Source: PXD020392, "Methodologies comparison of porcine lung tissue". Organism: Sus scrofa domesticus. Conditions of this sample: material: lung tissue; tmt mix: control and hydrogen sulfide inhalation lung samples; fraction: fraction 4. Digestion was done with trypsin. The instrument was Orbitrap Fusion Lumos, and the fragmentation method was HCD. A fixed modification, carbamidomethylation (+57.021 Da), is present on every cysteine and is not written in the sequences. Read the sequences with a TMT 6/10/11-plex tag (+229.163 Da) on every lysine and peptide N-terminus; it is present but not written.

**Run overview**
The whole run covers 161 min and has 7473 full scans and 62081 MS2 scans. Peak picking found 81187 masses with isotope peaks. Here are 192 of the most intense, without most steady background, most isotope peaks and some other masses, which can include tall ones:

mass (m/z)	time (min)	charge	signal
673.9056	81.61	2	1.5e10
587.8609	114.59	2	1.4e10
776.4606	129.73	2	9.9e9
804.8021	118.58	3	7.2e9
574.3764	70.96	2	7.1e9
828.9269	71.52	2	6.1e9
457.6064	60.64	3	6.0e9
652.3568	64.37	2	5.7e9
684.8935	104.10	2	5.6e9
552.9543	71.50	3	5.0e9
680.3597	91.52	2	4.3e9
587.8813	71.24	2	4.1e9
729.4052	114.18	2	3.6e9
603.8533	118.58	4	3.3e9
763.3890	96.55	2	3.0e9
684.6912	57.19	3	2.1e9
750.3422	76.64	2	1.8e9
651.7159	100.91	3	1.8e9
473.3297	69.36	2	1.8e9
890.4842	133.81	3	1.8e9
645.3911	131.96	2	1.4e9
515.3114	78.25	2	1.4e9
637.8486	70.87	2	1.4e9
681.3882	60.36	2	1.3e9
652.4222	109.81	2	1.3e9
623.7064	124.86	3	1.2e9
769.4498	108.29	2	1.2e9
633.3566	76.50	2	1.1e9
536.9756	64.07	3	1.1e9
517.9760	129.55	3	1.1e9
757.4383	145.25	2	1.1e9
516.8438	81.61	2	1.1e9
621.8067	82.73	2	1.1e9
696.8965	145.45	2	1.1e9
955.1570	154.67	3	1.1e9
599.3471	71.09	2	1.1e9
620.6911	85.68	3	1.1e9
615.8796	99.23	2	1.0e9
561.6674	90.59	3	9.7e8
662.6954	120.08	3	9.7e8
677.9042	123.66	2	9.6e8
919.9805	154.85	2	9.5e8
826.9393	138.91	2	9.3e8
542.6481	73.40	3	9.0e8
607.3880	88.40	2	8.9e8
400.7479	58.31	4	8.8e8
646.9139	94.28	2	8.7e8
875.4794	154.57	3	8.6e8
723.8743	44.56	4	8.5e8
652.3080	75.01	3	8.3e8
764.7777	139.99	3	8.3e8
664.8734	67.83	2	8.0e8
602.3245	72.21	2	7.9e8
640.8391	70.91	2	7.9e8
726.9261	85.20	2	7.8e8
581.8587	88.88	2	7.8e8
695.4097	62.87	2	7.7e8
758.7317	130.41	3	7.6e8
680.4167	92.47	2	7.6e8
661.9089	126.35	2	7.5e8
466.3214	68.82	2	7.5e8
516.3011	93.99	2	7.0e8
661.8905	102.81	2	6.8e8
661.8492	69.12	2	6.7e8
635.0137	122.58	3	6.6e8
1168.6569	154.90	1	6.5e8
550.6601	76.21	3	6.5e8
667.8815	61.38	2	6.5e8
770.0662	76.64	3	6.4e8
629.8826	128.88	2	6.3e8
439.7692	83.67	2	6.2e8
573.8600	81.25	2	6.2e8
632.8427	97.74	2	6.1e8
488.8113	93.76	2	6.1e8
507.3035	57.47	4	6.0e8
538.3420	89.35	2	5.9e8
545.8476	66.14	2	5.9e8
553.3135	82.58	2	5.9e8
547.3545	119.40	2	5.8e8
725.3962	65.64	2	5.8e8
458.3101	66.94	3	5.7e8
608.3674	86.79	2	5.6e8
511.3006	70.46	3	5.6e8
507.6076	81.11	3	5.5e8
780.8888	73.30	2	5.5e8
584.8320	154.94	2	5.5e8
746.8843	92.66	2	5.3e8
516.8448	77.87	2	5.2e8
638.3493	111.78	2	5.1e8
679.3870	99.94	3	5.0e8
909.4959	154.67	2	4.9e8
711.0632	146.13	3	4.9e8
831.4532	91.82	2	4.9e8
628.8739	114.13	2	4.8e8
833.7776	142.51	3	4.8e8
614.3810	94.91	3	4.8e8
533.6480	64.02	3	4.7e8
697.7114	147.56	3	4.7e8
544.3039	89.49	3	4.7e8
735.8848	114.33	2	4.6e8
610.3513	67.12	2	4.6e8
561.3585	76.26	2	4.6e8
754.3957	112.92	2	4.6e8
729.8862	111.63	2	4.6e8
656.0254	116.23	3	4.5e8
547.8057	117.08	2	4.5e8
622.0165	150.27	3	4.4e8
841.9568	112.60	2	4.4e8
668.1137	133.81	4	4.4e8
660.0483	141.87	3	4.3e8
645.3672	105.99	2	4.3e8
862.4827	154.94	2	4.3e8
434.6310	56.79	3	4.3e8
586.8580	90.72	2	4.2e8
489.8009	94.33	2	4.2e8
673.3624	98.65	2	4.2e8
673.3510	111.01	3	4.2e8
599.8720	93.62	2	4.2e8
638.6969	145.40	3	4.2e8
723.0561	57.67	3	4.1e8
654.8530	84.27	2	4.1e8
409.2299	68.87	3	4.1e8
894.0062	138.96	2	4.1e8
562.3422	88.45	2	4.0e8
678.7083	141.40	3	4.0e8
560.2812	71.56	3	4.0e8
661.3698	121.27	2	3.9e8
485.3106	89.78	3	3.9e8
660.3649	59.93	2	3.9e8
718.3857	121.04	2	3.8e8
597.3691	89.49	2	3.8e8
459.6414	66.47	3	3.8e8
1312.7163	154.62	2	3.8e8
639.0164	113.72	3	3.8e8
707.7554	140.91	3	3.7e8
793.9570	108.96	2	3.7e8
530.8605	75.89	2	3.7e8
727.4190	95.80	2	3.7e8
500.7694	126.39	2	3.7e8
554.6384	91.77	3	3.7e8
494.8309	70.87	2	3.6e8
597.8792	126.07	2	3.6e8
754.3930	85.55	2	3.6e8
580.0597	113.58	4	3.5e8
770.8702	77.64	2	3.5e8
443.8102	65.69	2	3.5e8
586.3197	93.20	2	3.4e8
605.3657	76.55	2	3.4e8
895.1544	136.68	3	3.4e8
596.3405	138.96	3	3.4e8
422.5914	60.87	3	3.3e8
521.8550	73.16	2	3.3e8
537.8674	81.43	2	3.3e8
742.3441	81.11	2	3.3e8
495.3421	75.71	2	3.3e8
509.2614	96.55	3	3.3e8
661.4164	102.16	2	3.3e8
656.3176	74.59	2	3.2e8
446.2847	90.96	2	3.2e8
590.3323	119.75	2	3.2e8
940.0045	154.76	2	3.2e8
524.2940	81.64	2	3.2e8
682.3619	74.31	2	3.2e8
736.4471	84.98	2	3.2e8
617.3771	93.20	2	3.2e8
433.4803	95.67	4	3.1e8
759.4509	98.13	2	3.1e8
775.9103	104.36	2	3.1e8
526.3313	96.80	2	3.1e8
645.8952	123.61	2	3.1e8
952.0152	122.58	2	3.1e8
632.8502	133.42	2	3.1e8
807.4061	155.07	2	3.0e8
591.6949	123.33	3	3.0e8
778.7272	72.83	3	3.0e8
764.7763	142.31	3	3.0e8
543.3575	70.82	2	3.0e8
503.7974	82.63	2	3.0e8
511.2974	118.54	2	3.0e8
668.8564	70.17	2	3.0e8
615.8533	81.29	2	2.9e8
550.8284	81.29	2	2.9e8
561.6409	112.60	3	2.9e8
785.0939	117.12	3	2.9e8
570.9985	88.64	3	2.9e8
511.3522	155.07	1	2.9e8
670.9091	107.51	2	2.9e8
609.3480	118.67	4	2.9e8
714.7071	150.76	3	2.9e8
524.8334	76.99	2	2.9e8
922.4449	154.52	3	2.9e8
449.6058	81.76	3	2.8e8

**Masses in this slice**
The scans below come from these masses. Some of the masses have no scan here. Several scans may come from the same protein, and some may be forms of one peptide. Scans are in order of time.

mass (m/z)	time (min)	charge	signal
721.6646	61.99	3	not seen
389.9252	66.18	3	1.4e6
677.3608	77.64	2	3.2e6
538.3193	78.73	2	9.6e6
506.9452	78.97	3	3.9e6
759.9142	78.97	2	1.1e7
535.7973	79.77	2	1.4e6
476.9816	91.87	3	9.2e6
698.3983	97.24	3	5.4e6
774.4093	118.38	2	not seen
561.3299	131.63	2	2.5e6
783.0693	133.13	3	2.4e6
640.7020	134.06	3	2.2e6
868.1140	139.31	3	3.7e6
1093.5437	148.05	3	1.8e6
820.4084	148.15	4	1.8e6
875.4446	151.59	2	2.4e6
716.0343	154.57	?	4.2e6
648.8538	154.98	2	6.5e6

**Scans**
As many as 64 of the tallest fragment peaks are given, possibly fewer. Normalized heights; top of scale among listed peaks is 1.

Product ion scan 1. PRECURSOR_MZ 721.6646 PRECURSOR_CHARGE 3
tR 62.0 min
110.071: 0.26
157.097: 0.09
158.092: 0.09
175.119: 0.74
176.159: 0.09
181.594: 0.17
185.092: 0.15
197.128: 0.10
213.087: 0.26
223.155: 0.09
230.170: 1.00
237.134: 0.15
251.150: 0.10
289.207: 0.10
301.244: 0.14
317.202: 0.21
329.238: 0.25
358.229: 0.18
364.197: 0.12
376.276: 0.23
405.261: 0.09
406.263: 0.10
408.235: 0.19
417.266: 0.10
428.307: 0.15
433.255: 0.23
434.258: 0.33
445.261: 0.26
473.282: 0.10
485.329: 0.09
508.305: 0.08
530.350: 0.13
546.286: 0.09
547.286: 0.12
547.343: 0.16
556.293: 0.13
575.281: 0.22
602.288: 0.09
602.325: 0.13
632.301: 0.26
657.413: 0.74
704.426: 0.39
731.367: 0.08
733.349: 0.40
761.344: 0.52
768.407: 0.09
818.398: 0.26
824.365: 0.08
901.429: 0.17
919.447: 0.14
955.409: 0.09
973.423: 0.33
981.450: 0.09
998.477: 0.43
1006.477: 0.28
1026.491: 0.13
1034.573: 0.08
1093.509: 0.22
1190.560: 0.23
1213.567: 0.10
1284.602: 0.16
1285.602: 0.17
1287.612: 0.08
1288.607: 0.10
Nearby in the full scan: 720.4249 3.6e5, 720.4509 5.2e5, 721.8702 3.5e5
Peptide candidates:
#1 QGCGEPDPSSTSEEQVAR [firm]
Protein: Bcl-2 homologous antagonist/killer (BAK1, A0A0B8RT71)
Labelled peaks: y1-NH3 at 158.092, y1 at 175.119, intact tag at 230.170, b1 at 358.229, y4 at 473.282, a3 at 547.286, b3 at 575.281, y5 at 602.325, b4 at 632.301, y6 at 731.367, a5 at 733.349, b5 at 761.344, y7 at 818.398, y8-H2O at 901.429, y8 at 919.447, b7-H2O at 955.409, b7 at 973.423, y9 at 1006.477, y10 at 1093.509, y11 at 1190.560

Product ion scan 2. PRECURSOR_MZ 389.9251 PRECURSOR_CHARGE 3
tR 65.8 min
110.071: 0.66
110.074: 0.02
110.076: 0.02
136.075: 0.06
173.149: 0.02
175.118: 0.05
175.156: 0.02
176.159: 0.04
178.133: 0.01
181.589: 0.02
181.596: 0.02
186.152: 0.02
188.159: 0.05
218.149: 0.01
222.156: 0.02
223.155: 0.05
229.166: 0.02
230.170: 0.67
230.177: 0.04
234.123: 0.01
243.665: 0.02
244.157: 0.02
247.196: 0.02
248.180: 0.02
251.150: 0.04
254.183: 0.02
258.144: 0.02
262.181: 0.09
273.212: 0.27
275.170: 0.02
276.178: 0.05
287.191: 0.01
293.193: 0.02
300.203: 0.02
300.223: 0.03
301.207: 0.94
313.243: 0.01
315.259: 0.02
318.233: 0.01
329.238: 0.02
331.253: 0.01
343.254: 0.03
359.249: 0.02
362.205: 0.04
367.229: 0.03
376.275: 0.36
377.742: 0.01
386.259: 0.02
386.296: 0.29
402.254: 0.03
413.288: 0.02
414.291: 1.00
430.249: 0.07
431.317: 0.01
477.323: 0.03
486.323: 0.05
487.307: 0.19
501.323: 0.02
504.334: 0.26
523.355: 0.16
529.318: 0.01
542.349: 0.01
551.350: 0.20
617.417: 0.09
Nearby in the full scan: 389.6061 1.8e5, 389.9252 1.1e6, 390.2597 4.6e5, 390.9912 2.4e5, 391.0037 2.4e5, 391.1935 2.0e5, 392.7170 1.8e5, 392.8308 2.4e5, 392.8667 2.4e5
Peptide candidates:
#1 ALHLGAK [fair]
Protein: Endogenous retrovirus group K member 25 Pol (A0A287A0G8), if the peptide is right
Labelled peaks: imm(H) at 110.071, internal LH-CO at 223.155, intact tag at 230.170, y3-NH3 2+ at 244.157, internal LH at 251.150, a1 at 273.212, b3 2+ at 276.178, b1 at 301.207, y1-NH3 at 359.249, y1 at 376.275, y5 2+ at 377.742, a2 at 386.296, b2 at 414.291, y3-H2O at 486.323, y3-NH3 at 487.307, y3 at 504.334, a3 at 523.355, b3 at 551.350, y4 at 617.417

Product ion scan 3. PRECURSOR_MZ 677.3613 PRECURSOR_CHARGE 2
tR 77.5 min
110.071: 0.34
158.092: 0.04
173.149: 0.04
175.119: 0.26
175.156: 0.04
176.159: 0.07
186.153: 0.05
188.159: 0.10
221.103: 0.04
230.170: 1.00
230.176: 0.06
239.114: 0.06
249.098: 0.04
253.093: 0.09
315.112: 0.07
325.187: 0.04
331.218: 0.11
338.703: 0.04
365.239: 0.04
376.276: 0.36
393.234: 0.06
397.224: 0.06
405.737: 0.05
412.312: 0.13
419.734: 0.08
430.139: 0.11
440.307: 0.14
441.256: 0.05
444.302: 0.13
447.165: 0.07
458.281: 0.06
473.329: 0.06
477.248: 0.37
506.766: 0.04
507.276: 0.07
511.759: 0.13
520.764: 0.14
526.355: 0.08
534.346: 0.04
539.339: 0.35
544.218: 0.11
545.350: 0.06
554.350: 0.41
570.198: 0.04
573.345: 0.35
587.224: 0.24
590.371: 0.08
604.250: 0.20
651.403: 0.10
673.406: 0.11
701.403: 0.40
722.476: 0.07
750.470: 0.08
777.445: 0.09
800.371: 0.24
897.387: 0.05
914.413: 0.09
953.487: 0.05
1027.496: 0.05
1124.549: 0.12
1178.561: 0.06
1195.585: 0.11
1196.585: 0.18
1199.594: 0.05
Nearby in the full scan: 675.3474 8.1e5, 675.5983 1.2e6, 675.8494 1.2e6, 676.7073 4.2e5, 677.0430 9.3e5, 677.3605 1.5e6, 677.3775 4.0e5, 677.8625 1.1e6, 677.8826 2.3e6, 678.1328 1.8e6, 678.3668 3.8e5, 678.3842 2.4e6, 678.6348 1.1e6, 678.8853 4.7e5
Peptide candidates:
#1 PLNPVPGCDR [firm]
Protein: Cation-independent mannose-6-phosphate receptor (A0A4X1VUZ3)
Labelled peaks: y1-NH3 at 158.092, y1 at 175.119, intact tag at 230.170, internal PGC at 315.112, internal LNP at 325.187, a2 at 412.312, internal PGCD at 430.139, b2 at 440.307, a3 at 526.355, b3 at 554.350, y5-NH3 at 587.224, y5 at 604.250, b4 at 651.403, a5 at 722.476, b5 at 750.470, y7 at 800.371, y8-NH3 at 897.387, y8 at 914.413, y9 at 1027.496

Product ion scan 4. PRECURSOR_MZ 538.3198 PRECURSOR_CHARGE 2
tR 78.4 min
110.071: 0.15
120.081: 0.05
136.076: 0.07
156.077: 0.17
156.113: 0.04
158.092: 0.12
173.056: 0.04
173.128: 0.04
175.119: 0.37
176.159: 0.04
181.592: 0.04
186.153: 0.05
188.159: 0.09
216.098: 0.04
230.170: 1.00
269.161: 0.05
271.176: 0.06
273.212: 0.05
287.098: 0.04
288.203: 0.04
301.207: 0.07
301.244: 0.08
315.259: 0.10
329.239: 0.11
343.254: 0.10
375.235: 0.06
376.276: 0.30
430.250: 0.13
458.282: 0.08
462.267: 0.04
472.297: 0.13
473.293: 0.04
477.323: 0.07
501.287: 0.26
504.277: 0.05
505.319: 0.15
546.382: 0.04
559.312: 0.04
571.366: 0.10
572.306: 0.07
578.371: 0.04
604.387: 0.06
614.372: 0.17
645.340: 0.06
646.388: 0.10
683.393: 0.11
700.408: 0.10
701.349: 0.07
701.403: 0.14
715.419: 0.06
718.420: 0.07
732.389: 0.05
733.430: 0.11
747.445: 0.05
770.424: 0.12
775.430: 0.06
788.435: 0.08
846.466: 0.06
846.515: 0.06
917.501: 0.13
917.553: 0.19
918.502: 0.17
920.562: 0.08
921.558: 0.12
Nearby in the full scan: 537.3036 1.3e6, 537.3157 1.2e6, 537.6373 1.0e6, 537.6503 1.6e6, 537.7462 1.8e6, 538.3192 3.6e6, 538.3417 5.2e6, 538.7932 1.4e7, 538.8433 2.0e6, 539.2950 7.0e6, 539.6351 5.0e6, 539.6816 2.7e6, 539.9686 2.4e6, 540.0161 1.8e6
Peptide candidates:
#1 AEALSSLR [firm]
Protein: Cation-independent mannose-6-phosphate receptor (A0A4X1VUZ3)
Labelled peaks: y1-NH3 at 158.092, y1 at 175.119, intact tag at 230.170, y2-NH3 at 271.176, a1 at 273.212, y2 at 288.203, b1 at 301.207, y3 at 375.235, b2 at 430.250, y4 at 462.267, a3 at 473.293, b3 at 501.287, b4 at 614.372, y6 at 646.388, b5-H2O at 683.393, b5 at 701.403, b6-H2O at 770.424, y7 at 775.430, b6 at 788.435

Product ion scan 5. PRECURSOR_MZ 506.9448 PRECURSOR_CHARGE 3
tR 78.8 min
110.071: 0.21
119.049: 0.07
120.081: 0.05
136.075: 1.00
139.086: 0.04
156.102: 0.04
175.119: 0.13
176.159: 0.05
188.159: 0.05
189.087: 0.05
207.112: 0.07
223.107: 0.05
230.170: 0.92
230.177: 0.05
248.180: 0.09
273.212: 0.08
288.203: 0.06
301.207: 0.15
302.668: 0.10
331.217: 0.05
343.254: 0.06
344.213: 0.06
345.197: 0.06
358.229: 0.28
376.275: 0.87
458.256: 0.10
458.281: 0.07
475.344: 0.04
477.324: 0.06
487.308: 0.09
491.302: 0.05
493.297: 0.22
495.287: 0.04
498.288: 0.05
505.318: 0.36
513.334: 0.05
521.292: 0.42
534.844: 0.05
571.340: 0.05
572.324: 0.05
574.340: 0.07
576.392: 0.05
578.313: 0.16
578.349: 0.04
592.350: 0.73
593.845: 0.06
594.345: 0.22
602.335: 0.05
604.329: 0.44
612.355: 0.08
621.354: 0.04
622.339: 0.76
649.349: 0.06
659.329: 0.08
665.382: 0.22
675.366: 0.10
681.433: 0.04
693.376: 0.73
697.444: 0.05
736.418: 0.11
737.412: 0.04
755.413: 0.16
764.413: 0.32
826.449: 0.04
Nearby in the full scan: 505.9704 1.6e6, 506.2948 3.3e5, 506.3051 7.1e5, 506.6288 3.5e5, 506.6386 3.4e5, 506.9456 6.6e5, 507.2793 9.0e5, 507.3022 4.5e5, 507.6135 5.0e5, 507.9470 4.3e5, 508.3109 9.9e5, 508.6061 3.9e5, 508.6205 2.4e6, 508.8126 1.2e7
Peptide candidates:
#1 AGYTAAYSEK [firm]
Protein: Cation-independent mannose-6-phosphate receptor (A0A4X1VUZ3)
Labelled peaks: imm(Y) at 136.075, intact tag at 230.170, a1 at 273.212, b1 at 301.207, b2 at 358.229, y1 at 376.275, y2-H2O at 487.308, a3 at 493.297, y2 at 505.318, b3 at 521.292, y3-H2O at 574.340, y3 at 592.350, a4 at 594.345, b4-H2O at 604.329, b4 at 622.339, a5 at 665.382, b5-H2O at 675.366, b5 at 693.376, a6 at 736.418, y4 at 755.413, b6 at 764.413, y5 at 826.449

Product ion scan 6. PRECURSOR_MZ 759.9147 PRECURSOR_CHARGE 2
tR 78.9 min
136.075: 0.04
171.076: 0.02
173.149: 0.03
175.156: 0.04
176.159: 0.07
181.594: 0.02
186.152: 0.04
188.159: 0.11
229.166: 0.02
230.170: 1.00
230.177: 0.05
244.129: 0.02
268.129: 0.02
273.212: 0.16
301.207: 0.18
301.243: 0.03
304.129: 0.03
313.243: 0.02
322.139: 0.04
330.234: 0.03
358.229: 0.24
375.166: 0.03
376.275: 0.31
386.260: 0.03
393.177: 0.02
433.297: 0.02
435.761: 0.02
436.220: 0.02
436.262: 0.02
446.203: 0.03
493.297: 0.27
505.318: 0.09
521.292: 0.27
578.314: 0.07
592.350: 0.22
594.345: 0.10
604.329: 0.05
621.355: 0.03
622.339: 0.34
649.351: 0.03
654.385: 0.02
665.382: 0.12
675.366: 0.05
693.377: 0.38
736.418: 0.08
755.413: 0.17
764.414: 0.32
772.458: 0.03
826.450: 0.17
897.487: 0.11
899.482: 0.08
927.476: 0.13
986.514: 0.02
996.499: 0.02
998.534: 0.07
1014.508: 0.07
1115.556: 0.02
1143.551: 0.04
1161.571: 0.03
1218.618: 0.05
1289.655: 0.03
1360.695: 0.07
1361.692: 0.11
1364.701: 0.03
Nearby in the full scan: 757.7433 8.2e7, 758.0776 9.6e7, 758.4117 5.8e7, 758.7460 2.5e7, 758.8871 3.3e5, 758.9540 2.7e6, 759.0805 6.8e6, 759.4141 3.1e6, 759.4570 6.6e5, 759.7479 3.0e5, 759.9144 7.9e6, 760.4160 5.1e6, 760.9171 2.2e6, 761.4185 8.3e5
The same neutral mass as scan 5, in a different charge state and at about the same time. The peaks in common include scan 5's b4, b5, b6, y1, y2, y3, y4 and y5.
Peptide candidates:
#1 AGYTAAYSEK [firm]
Protein: Cation-independent mannose-6-phosphate receptor (A0A4X1VUZ3)
Labelled peaks: imm(Y) at 136.075, intact tag at 230.170, internal TAA at 244.129, a1 at 273.212, b1 at 301.207, internal GYT-H2O at 304.129, internal GYT at 322.139, a2 at 330.234, b2 at 358.229, y1 at 376.275, internal GYTA at 393.177, a3 at 493.297, y2 at 505.318, b3 at 521.292, y3 at 592.350, a4 at 594.345, b4-H2O at 604.329, b4 at 622.339, a5 at 665.382, b5-H2O at 675.366, b5 at 693.377, a6 at 736.418, y4 at 755.413, b6 at 764.414, y5 at 826.450, y6 at 897.487, a7 at 899.482, b7 at 927.476, a8 at 986.514, b8-H2O at 996.499, y7 at 998.534, b8 at 1014.508, a9 at 1115.556, b9 at 1143.551, y9 at 1218.618

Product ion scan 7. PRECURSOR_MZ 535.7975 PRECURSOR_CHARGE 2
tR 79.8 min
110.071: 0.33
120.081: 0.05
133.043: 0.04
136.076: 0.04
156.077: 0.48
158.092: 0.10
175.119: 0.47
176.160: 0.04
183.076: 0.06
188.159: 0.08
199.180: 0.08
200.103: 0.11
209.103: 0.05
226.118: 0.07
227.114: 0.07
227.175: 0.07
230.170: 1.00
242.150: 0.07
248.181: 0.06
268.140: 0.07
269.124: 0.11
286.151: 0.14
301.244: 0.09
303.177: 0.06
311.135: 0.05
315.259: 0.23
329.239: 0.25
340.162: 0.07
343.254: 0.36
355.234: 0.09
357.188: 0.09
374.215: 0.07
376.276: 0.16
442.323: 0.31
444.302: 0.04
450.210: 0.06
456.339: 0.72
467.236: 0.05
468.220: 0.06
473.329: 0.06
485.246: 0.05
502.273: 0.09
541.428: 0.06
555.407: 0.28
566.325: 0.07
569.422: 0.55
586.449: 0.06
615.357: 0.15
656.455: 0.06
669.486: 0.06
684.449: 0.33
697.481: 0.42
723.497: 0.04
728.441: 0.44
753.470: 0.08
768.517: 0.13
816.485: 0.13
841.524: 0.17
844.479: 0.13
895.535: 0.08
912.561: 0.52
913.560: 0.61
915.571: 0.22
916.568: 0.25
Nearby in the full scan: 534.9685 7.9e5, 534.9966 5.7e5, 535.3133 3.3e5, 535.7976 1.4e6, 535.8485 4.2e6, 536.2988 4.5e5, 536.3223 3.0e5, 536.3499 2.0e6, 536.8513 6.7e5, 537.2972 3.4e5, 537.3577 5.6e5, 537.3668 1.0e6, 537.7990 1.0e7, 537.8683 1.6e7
Peptide candidates:
#1 VILECAH [firm]
Protein: Cation-independent mannose-6-phosphate receptor (A0A4X1VUZ3)
Labelled peaks: imm(H) at 110.071, imm(C(cam)) at 133.043, y1 at 156.077, y2-H2O at 209.103, y2 at 227.114, intact tag at 230.170, a1 at 301.244, b1 at 329.239, b2 at 442.323, b3 at 555.407, a4 at 656.455, b4 at 684.449, a5 at 816.485, b5 at 844.479

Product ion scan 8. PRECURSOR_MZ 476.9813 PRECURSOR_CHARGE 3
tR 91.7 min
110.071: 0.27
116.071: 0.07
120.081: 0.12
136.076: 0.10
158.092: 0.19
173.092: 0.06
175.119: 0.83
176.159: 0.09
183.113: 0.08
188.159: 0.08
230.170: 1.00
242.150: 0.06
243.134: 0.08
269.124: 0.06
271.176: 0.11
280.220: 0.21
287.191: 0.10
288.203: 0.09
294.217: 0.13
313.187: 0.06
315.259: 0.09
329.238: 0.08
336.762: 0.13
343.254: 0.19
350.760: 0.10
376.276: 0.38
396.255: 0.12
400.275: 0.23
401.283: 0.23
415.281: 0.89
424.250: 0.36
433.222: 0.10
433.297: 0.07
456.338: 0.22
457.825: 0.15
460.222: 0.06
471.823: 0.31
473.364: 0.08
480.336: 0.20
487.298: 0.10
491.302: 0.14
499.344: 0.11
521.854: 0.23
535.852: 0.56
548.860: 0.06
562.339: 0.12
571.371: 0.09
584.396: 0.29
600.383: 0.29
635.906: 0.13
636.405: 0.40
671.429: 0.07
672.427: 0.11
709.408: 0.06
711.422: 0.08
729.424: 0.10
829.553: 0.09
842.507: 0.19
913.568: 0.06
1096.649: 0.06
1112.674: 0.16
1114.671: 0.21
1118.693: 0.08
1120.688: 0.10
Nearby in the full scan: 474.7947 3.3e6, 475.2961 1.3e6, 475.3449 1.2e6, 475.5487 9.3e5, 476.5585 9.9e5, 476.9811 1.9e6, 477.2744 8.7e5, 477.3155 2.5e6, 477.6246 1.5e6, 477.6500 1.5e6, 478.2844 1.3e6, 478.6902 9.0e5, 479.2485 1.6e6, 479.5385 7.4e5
Peptide candidates:
#1 KLEIQALR [firm]
Protein: Myosin IF (MYO1F, A0A8D2BFF7)
Labelled peaks: y1-NH3 at 158.092, y1 at 175.119, intact tag at 230.170, y2-NH3 at 271.176, y2 at 288.203, b1 2+ at 294.217, internal IQA at 313.187, b2 2+ at 350.760, b3 2+ at 415.281, b4 2+ at 471.823, y4 at 487.298, b5 2+ at 535.852, b6 2+ at 571.371, y5 at 600.383, y6 at 729.424, b3 at 829.553, y7 at 842.507

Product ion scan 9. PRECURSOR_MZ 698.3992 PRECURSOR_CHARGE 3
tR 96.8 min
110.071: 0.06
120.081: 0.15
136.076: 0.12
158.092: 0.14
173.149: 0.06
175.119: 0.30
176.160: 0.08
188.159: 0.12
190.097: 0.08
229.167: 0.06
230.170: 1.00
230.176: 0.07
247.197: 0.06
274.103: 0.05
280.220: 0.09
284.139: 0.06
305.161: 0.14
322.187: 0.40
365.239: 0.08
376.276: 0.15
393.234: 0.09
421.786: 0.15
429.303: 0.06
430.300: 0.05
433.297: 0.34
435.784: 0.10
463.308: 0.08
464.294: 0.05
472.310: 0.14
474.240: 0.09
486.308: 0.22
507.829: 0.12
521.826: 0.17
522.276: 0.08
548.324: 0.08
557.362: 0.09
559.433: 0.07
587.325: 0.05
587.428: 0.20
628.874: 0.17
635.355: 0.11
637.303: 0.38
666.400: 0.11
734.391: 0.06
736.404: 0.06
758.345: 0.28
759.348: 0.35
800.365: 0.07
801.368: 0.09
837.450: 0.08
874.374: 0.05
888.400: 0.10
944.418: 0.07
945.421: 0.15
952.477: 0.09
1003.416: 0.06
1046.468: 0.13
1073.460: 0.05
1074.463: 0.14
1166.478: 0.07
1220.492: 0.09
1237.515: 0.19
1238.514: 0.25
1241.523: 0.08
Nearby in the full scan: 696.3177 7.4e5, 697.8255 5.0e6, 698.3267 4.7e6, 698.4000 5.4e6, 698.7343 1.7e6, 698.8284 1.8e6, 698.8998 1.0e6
Peptide candidates:
#1 KPWTAVDTTSDGK [firm]
Protein: Cation-independent mannose-6-phosphate receptor (A0A4X1VUZ3)
Labelled peaks: intact tag at 230.170, y1 at 376.276, y2 at 433.297, b3 2+ at 435.784, b4 2+ at 486.308, b5 2+ at 521.826, y3 at 548.324, a1 at 559.433, b1 at 587.428, b7 2+ at 628.874, y4 at 635.355, y5 at 736.404, y6 at 837.450, y7 at 952.477
Likely interfering peptide: YEDYSGEFR, charge 2, m/z 697.82; its peaks: y1 at 175.119, y2 at 322.187, b2 at 522.276, b3 at 637.303, y6 at 758.345, b4 at 800.365, b6 at 944.418, b7 at 1073.460

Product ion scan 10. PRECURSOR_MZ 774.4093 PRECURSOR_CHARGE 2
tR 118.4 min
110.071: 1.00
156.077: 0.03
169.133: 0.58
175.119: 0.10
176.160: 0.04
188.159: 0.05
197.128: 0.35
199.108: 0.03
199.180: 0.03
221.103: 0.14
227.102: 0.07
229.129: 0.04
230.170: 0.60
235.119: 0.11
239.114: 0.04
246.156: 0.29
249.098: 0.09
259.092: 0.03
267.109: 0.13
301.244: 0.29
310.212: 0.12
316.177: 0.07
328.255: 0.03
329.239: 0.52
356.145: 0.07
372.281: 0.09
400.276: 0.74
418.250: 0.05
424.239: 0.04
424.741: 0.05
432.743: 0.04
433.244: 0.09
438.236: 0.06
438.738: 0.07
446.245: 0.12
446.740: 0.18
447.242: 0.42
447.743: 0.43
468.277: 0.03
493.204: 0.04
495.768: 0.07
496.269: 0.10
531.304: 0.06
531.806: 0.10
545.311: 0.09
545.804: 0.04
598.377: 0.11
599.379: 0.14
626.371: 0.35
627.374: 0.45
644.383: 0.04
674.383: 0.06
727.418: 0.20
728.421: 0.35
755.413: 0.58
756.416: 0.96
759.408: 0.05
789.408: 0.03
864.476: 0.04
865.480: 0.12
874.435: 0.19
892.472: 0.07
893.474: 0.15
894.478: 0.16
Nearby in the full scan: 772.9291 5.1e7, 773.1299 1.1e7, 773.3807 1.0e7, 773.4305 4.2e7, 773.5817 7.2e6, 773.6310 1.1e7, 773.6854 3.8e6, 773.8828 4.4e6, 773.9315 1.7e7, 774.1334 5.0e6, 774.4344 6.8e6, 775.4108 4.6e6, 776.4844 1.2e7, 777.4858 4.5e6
Peptide candidates:
#1 SEVVDDLVTDAR [good]
Protein: Sulfhydryl oxidase (A0A8D1X2N3)
Labelled peaks: y1 at 175.119, y2-NH3 at 229.129, intact tag at 230.170, y2 at 246.156, a2 at 418.250, b2 at 446.245, b3 at 545.311, b4-H2O at 626.371, b4 at 644.383, y6 at 674.383, b5 at 759.408, y7 at 789.408, b6 at 874.435

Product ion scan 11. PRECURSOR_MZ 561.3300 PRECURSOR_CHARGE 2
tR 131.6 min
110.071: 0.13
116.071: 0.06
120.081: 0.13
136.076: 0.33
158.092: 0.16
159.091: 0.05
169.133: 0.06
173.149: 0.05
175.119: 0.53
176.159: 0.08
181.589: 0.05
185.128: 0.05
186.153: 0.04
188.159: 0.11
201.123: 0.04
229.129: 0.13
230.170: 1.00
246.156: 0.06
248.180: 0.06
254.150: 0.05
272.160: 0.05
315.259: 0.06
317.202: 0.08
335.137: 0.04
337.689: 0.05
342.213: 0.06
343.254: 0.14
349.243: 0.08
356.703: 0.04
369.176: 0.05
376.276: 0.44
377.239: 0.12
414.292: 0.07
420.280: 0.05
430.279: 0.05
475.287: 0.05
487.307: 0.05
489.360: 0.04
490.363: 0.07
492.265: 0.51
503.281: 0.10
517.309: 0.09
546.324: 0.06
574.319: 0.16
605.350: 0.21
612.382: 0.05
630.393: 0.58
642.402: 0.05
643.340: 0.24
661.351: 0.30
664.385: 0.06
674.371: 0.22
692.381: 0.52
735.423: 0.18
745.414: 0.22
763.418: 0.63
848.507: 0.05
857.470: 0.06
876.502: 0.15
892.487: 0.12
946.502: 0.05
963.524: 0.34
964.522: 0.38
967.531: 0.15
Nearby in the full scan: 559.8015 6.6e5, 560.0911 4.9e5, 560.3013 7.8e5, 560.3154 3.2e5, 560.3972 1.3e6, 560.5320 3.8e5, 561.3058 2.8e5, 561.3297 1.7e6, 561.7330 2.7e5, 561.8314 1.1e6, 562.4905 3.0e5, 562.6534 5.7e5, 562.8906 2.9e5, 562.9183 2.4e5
Peptide candidates:
#1 FDLSALAR [firm]
Protein: Cation-independent mannose-6-phosphate receptor (A0A4X1VUZ3)
Labelled peaks: imm(F) at 120.081, y1-NH3 at 158.092, y1 at 175.119, internal AL at 185.128, internal LS at 201.123, y2-NH3 at 229.129, intact tag at 230.170, y2 at 246.156, internal LSA-H2O at 254.150, internal LSA at 272.160, y3-NH3 at 342.213, a1 at 349.243, b1 at 377.239, y4 at 430.279, b2 at 492.265, y5 at 517.309, b3 at 605.350, y6-H2O at 612.382, y6 at 630.393, a4 at 664.385, b4-H2O at 674.371, b4 at 692.381, a5 at 735.423, y7 at 745.414, b5 at 763.418, a6 at 848.507, b6 at 876.502

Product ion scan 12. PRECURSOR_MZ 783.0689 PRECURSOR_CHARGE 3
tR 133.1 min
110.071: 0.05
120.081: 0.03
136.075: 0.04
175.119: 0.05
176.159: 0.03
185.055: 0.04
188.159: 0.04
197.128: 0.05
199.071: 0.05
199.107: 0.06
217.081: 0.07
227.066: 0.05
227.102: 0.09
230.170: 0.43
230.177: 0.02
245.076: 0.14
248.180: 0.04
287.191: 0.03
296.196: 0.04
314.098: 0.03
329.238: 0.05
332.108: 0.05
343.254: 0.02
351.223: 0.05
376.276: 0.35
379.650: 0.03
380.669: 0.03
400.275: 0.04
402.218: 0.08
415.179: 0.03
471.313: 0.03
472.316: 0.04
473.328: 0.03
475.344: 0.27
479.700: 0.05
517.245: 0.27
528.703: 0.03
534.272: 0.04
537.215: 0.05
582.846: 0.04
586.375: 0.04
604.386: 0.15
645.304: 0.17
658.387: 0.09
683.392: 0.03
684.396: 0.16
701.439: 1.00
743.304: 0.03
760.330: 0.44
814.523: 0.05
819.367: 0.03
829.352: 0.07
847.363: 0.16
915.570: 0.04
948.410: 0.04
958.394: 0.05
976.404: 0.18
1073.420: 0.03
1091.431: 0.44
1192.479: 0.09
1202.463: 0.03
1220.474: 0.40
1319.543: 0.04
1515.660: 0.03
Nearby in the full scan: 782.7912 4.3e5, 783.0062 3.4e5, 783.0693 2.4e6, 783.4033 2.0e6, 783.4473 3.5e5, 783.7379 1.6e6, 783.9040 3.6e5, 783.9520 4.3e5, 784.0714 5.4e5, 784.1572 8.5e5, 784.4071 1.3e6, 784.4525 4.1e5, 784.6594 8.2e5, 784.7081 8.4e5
Peptide candidates:
#1 GDDQDSEDEVLTIPEVK [firm]
Protein: Cation-independent mannose-6-phosphate receptor (A0A4X1VUZ3)
Labelled peaks: internal SE-H2O at 199.071, internal PE-CO at 199.107, internal SE at 217.081, internal ED-H2O at 227.066, internal PE at 227.102, intact tag at 230.170, internal ED at 245.076, b1 at 287.191, internal DSE-H2O at 314.098, internal DSE at 332.108, y4 2+ at 351.223, y1 at 376.276, b2 at 402.218, y2 at 475.344, b3 at 517.245, y3-H2O at 586.375, y3 at 604.386, b4 at 645.304, y4 at 701.439, b5-NH3 at 743.304, b5 at 760.330, y5 at 814.523, a6 at 819.367, b6-H2O at 829.352, b6 at 847.363, y6 at 915.570, a7 at 948.410, b7-H2O at 958.394, b7 at 976.404, b8-H2O at 1073.420, b8 at 1091.431, a9 at 1192.479, b9-H2O at 1202.463, b9 at 1220.474, b10 at 1319.543, b12-H2O at 1515.660

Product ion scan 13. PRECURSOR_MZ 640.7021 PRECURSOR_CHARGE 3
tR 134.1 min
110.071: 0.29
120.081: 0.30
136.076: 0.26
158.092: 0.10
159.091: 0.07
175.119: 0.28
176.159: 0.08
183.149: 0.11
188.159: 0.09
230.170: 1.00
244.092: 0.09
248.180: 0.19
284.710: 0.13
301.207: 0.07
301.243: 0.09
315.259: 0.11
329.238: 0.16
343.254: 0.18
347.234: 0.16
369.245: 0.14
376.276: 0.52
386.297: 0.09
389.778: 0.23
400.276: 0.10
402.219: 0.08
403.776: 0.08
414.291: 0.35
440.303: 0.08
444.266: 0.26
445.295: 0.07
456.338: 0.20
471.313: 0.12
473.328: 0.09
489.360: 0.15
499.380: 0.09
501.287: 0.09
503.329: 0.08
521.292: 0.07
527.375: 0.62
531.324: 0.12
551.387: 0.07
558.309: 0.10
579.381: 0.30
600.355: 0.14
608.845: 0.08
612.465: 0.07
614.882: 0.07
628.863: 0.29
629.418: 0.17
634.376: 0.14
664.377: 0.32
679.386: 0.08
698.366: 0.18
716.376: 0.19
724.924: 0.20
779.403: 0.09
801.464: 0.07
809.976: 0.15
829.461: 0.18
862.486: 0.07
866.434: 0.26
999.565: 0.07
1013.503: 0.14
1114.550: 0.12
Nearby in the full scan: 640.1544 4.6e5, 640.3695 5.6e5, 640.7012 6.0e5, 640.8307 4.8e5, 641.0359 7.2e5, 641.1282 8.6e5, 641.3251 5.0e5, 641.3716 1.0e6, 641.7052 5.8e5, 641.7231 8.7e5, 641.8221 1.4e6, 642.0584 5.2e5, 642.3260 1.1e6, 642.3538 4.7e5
Peptide candidates:
#1 RPLPLTFSDTLQFR [firm]
Protein: Myosin IF (MYO1F, A0A8D2BFF7)
Labelled peaks: imm(F) at 120.081, y1-NH3 at 158.092, y1 at 175.119, intact tag at 230.170, b4 2+ at 347.234, b5 2+ at 403.776, b6-H2O 2+ at 445.295, b3-NH3 at 579.381, b9 2+ at 628.863, y5 at 664.377, b10 2+ at 679.386, y6 at 779.403, y7 at 866.434, y8 at 1013.503, y9 at 1114.550

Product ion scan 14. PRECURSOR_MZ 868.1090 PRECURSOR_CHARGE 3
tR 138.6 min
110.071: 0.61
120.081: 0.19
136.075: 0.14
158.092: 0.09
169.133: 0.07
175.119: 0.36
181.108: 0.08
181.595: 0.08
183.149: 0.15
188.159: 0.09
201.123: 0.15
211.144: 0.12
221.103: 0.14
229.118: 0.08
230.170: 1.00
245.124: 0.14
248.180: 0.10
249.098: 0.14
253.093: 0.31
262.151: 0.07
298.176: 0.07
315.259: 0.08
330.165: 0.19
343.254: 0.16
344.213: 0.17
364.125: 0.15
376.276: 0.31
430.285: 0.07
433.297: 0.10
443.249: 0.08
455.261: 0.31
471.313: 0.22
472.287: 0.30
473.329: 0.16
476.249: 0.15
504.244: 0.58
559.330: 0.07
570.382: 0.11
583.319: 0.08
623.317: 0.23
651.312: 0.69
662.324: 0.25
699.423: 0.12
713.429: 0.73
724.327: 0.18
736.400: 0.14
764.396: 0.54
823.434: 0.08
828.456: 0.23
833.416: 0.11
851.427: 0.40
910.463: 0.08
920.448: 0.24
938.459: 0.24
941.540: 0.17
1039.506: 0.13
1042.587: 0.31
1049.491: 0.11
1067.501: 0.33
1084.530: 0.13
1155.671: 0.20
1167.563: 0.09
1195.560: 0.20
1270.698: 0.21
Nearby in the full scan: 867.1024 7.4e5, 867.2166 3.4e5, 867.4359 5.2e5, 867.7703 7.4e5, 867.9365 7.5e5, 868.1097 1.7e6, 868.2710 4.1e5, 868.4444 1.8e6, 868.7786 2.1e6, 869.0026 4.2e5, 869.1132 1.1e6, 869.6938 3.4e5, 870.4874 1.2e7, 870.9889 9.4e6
Peptide candidates:
#1 NCFLSSEQHDITIDLQPLSR [firm]
Protein: Cation-independent mannose-6-phosphate receptor (A0A4X1VUZ3)
Labelled peaks: imm(H) at 110.071, imm(F) at 120.081, y1-NH3 at 158.092, y1 at 175.119, internal PL-CO at 183.149, internal LS at 201.123, internal PL at 211.144, internal DI at 229.118, intact tag at 230.170, y2-NH3 at 245.124, internal HD at 253.093, y2 at 262.151, internal PLS at 298.176, internal DIT at 330.165, b1 at 344.213, internal DITI at 443.249, y4-NH3 at 455.261, y4 at 472.287, a2 at 476.249, b2 at 504.244, y5-NH3 at 583.319, a3 at 623.317, b3 at 651.312, y6 at 713.429, b10 2+ at 724.327, a4 at 736.400, b4 at 764.396, a5 at 823.434, y7 at 828.456, b5-H2O at 833.416, b5 at 851.427, a6 at 910.463, b6-H2O at 920.448, b6 at 938.459, y8 at 941.540, a7 at 1039.506, y9 at 1042.587, b7-H2O at 1049.491, b7 at 1067.501, y10 at 1155.671, a8 at 1167.563, b8 at 1195.560, y11 at 1270.698

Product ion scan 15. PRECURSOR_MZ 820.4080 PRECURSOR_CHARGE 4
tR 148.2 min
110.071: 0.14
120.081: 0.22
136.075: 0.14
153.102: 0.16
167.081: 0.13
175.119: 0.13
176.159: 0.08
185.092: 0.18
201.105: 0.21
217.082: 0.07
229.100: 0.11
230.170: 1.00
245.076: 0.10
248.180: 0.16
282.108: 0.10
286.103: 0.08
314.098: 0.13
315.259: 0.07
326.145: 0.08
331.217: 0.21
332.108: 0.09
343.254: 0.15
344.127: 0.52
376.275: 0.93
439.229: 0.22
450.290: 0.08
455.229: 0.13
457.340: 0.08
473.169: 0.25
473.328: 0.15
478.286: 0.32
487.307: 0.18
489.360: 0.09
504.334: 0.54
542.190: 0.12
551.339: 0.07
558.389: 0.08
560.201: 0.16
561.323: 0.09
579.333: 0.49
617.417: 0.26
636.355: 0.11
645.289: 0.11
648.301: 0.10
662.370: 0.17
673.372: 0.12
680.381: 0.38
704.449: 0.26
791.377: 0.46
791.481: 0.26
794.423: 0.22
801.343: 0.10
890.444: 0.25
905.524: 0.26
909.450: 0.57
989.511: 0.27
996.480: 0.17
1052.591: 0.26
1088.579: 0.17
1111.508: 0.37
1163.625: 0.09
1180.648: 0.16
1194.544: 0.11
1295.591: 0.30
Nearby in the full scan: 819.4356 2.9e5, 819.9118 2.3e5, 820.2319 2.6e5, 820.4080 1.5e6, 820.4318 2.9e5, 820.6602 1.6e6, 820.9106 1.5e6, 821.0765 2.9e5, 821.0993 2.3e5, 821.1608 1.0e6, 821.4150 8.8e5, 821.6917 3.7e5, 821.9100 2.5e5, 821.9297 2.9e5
Peptide candidates:
#1 TFTTNDSDTTIPMDESLQFNSSLQK [firm]
Protein: Golgi SNAP receptor complex member 2 (GOSR2, A0A8D1B558)
Labelled peaks: imm(F) at 120.081, internal PM-CO at 201.105, internal DT at 217.082, internal PM at 229.100, intact tag at 230.170, internal DE at 245.076, internal DES-H2O at 314.098, b1 at 331.217, internal DES at 332.108, internal PMD at 344.127, y1 at 376.275, a2 at 450.290, internal PMDE at 473.169, b2 at 478.286, y2-NH3 at 487.307, y2 at 504.334, a3 at 551.339, internal PMDES at 560.201, b3-H2O at 561.323, b3 at 579.333, y3 at 617.417, b4-H2O at 662.370, b4 at 680.381, y4 at 704.449, y5 at 791.481, b5 at 794.423, y6 at 905.524, b6 at 909.450, b7 at 996.480, y7 at 1052.591, b8 at 1111.508, y8-NH3 at 1163.625, y8 at 1180.648, b9-H2O at 1194.544, b10-H2O at 1295.591

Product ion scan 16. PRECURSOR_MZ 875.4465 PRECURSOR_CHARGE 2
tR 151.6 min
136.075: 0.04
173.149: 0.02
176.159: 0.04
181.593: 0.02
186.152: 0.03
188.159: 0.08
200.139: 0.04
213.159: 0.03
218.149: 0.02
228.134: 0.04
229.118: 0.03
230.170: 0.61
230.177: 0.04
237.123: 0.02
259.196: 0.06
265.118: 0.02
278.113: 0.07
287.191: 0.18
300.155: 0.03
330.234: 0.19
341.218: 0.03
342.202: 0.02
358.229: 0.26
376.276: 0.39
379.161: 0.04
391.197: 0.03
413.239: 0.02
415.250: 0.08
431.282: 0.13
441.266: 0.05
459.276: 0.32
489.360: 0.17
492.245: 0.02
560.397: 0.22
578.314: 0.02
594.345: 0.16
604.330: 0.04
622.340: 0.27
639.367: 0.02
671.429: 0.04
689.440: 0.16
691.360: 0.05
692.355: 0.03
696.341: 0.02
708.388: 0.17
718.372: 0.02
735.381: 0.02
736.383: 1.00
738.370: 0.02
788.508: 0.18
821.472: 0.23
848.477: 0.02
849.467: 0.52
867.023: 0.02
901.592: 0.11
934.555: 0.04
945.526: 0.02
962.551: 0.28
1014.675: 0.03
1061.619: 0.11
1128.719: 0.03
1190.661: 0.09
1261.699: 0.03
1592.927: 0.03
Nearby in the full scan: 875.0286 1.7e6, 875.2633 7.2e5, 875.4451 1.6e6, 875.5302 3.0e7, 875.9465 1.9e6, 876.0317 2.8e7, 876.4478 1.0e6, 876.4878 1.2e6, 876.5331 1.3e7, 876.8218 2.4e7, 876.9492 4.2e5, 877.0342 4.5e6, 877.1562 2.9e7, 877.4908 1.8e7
Peptide candidates: no peptide assigned
Some peaks fit a peptide that may have been co-isolated: GATYNIIVEALK, charge 2, m/z 875.53; its peaks: b2 at 358.229, y1 at 376.276, b3 at 459.276, y2 at 489.360, y3 at 560.397, b4 at 622.340, y4 at 689.440, b5 at 736.383, y5 at 788.508, b6 at 849.467, y6 at 901.592, b7 at 962.551, y7 at 1014.675, b8 at 1061.619, y8 at 1128.719, b9 at 1190.661, b10 at 1261.699

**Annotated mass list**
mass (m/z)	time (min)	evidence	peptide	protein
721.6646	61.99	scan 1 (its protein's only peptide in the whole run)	QGCGEPDPSSTSEEQVAR	BAK1 (rests on one peptide)
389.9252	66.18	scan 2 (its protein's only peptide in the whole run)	ALHLGAK (uncertain)	Endogenous retrovirus group K member 25 Pol (A0A287A0G8), if the peptide is right (rests on one peptide)
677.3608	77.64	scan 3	PLNPVPGCDR	Cation-independent mannose-6-phosphate receptor (A0A4X1VUZ3)
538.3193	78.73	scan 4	AEALSSLR	Cation-independent mannose-6-phosphate receptor (A0A4X1VUZ3)
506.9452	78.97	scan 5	AGYTAAYSEK	Cation-independent mannose-6-phosphate receptor (A0A4X1VUZ3)
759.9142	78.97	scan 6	AGYTAAYSEK	Cation-independent mannose-6-phosphate receptor (A0A4X1VUZ3)
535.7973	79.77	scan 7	VILECAH	Cation-independent mannose-6-phosphate receptor (A0A4X1VUZ3)
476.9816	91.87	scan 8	KLEIQALR	MYO1F
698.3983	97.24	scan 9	KPWTAVDTTSDGK	Cation-independent mannose-6-phosphate receptor (A0A4X1VUZ3)
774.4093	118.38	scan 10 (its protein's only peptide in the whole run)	SEVVDDLVTDAR	Sulfhydryl oxidase (A0A8D1X2N3) (rests on one peptide)
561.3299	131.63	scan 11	FDLSALAR	Cation-independent mannose-6-phosphate receptor (A0A4X1VUZ3)
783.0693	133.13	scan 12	GDDQDSEDEVLTIPEVK	Cation-independent mannose-6-phosphate receptor (A0A4X1VUZ3)
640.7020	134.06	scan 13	RPLPLTFSDTLQFR	MYO1F
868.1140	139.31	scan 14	NCFLSSEQHDITIDLQPLSR	Cation-independent mannose-6-phosphate receptor (A0A4X1VUZ3)
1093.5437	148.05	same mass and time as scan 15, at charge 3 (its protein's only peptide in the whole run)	TFTTNDSDTTIPMDESLQFNSSLQK	GOSR2 (rests on one peptide)
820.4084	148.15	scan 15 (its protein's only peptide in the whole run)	TFTTNDSDTTIPMDESLQFNSSLQK	GOSR2 (rests on one peptide)
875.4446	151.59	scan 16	unassigned	-
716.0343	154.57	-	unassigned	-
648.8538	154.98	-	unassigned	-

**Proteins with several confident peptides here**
- Scans 3, 4, 5, 6, 7, 9, 11, 12 and 14: 8 peptides of Cation-independent mannose-6-phosphate receptor (A0A4X1VUZ3). These scans cover residues 327-346, 484-491, 816-825, 1105-1117, 1187-1193, 1537-1546 and 2398-2422 of its 2506 residues.
- Scans 8 and 13: 2 peptides of Myosin IF (MYO1F, A0A8D2BFF7). These scans cover residues 837-844 and 889-902 of its 1122 residues.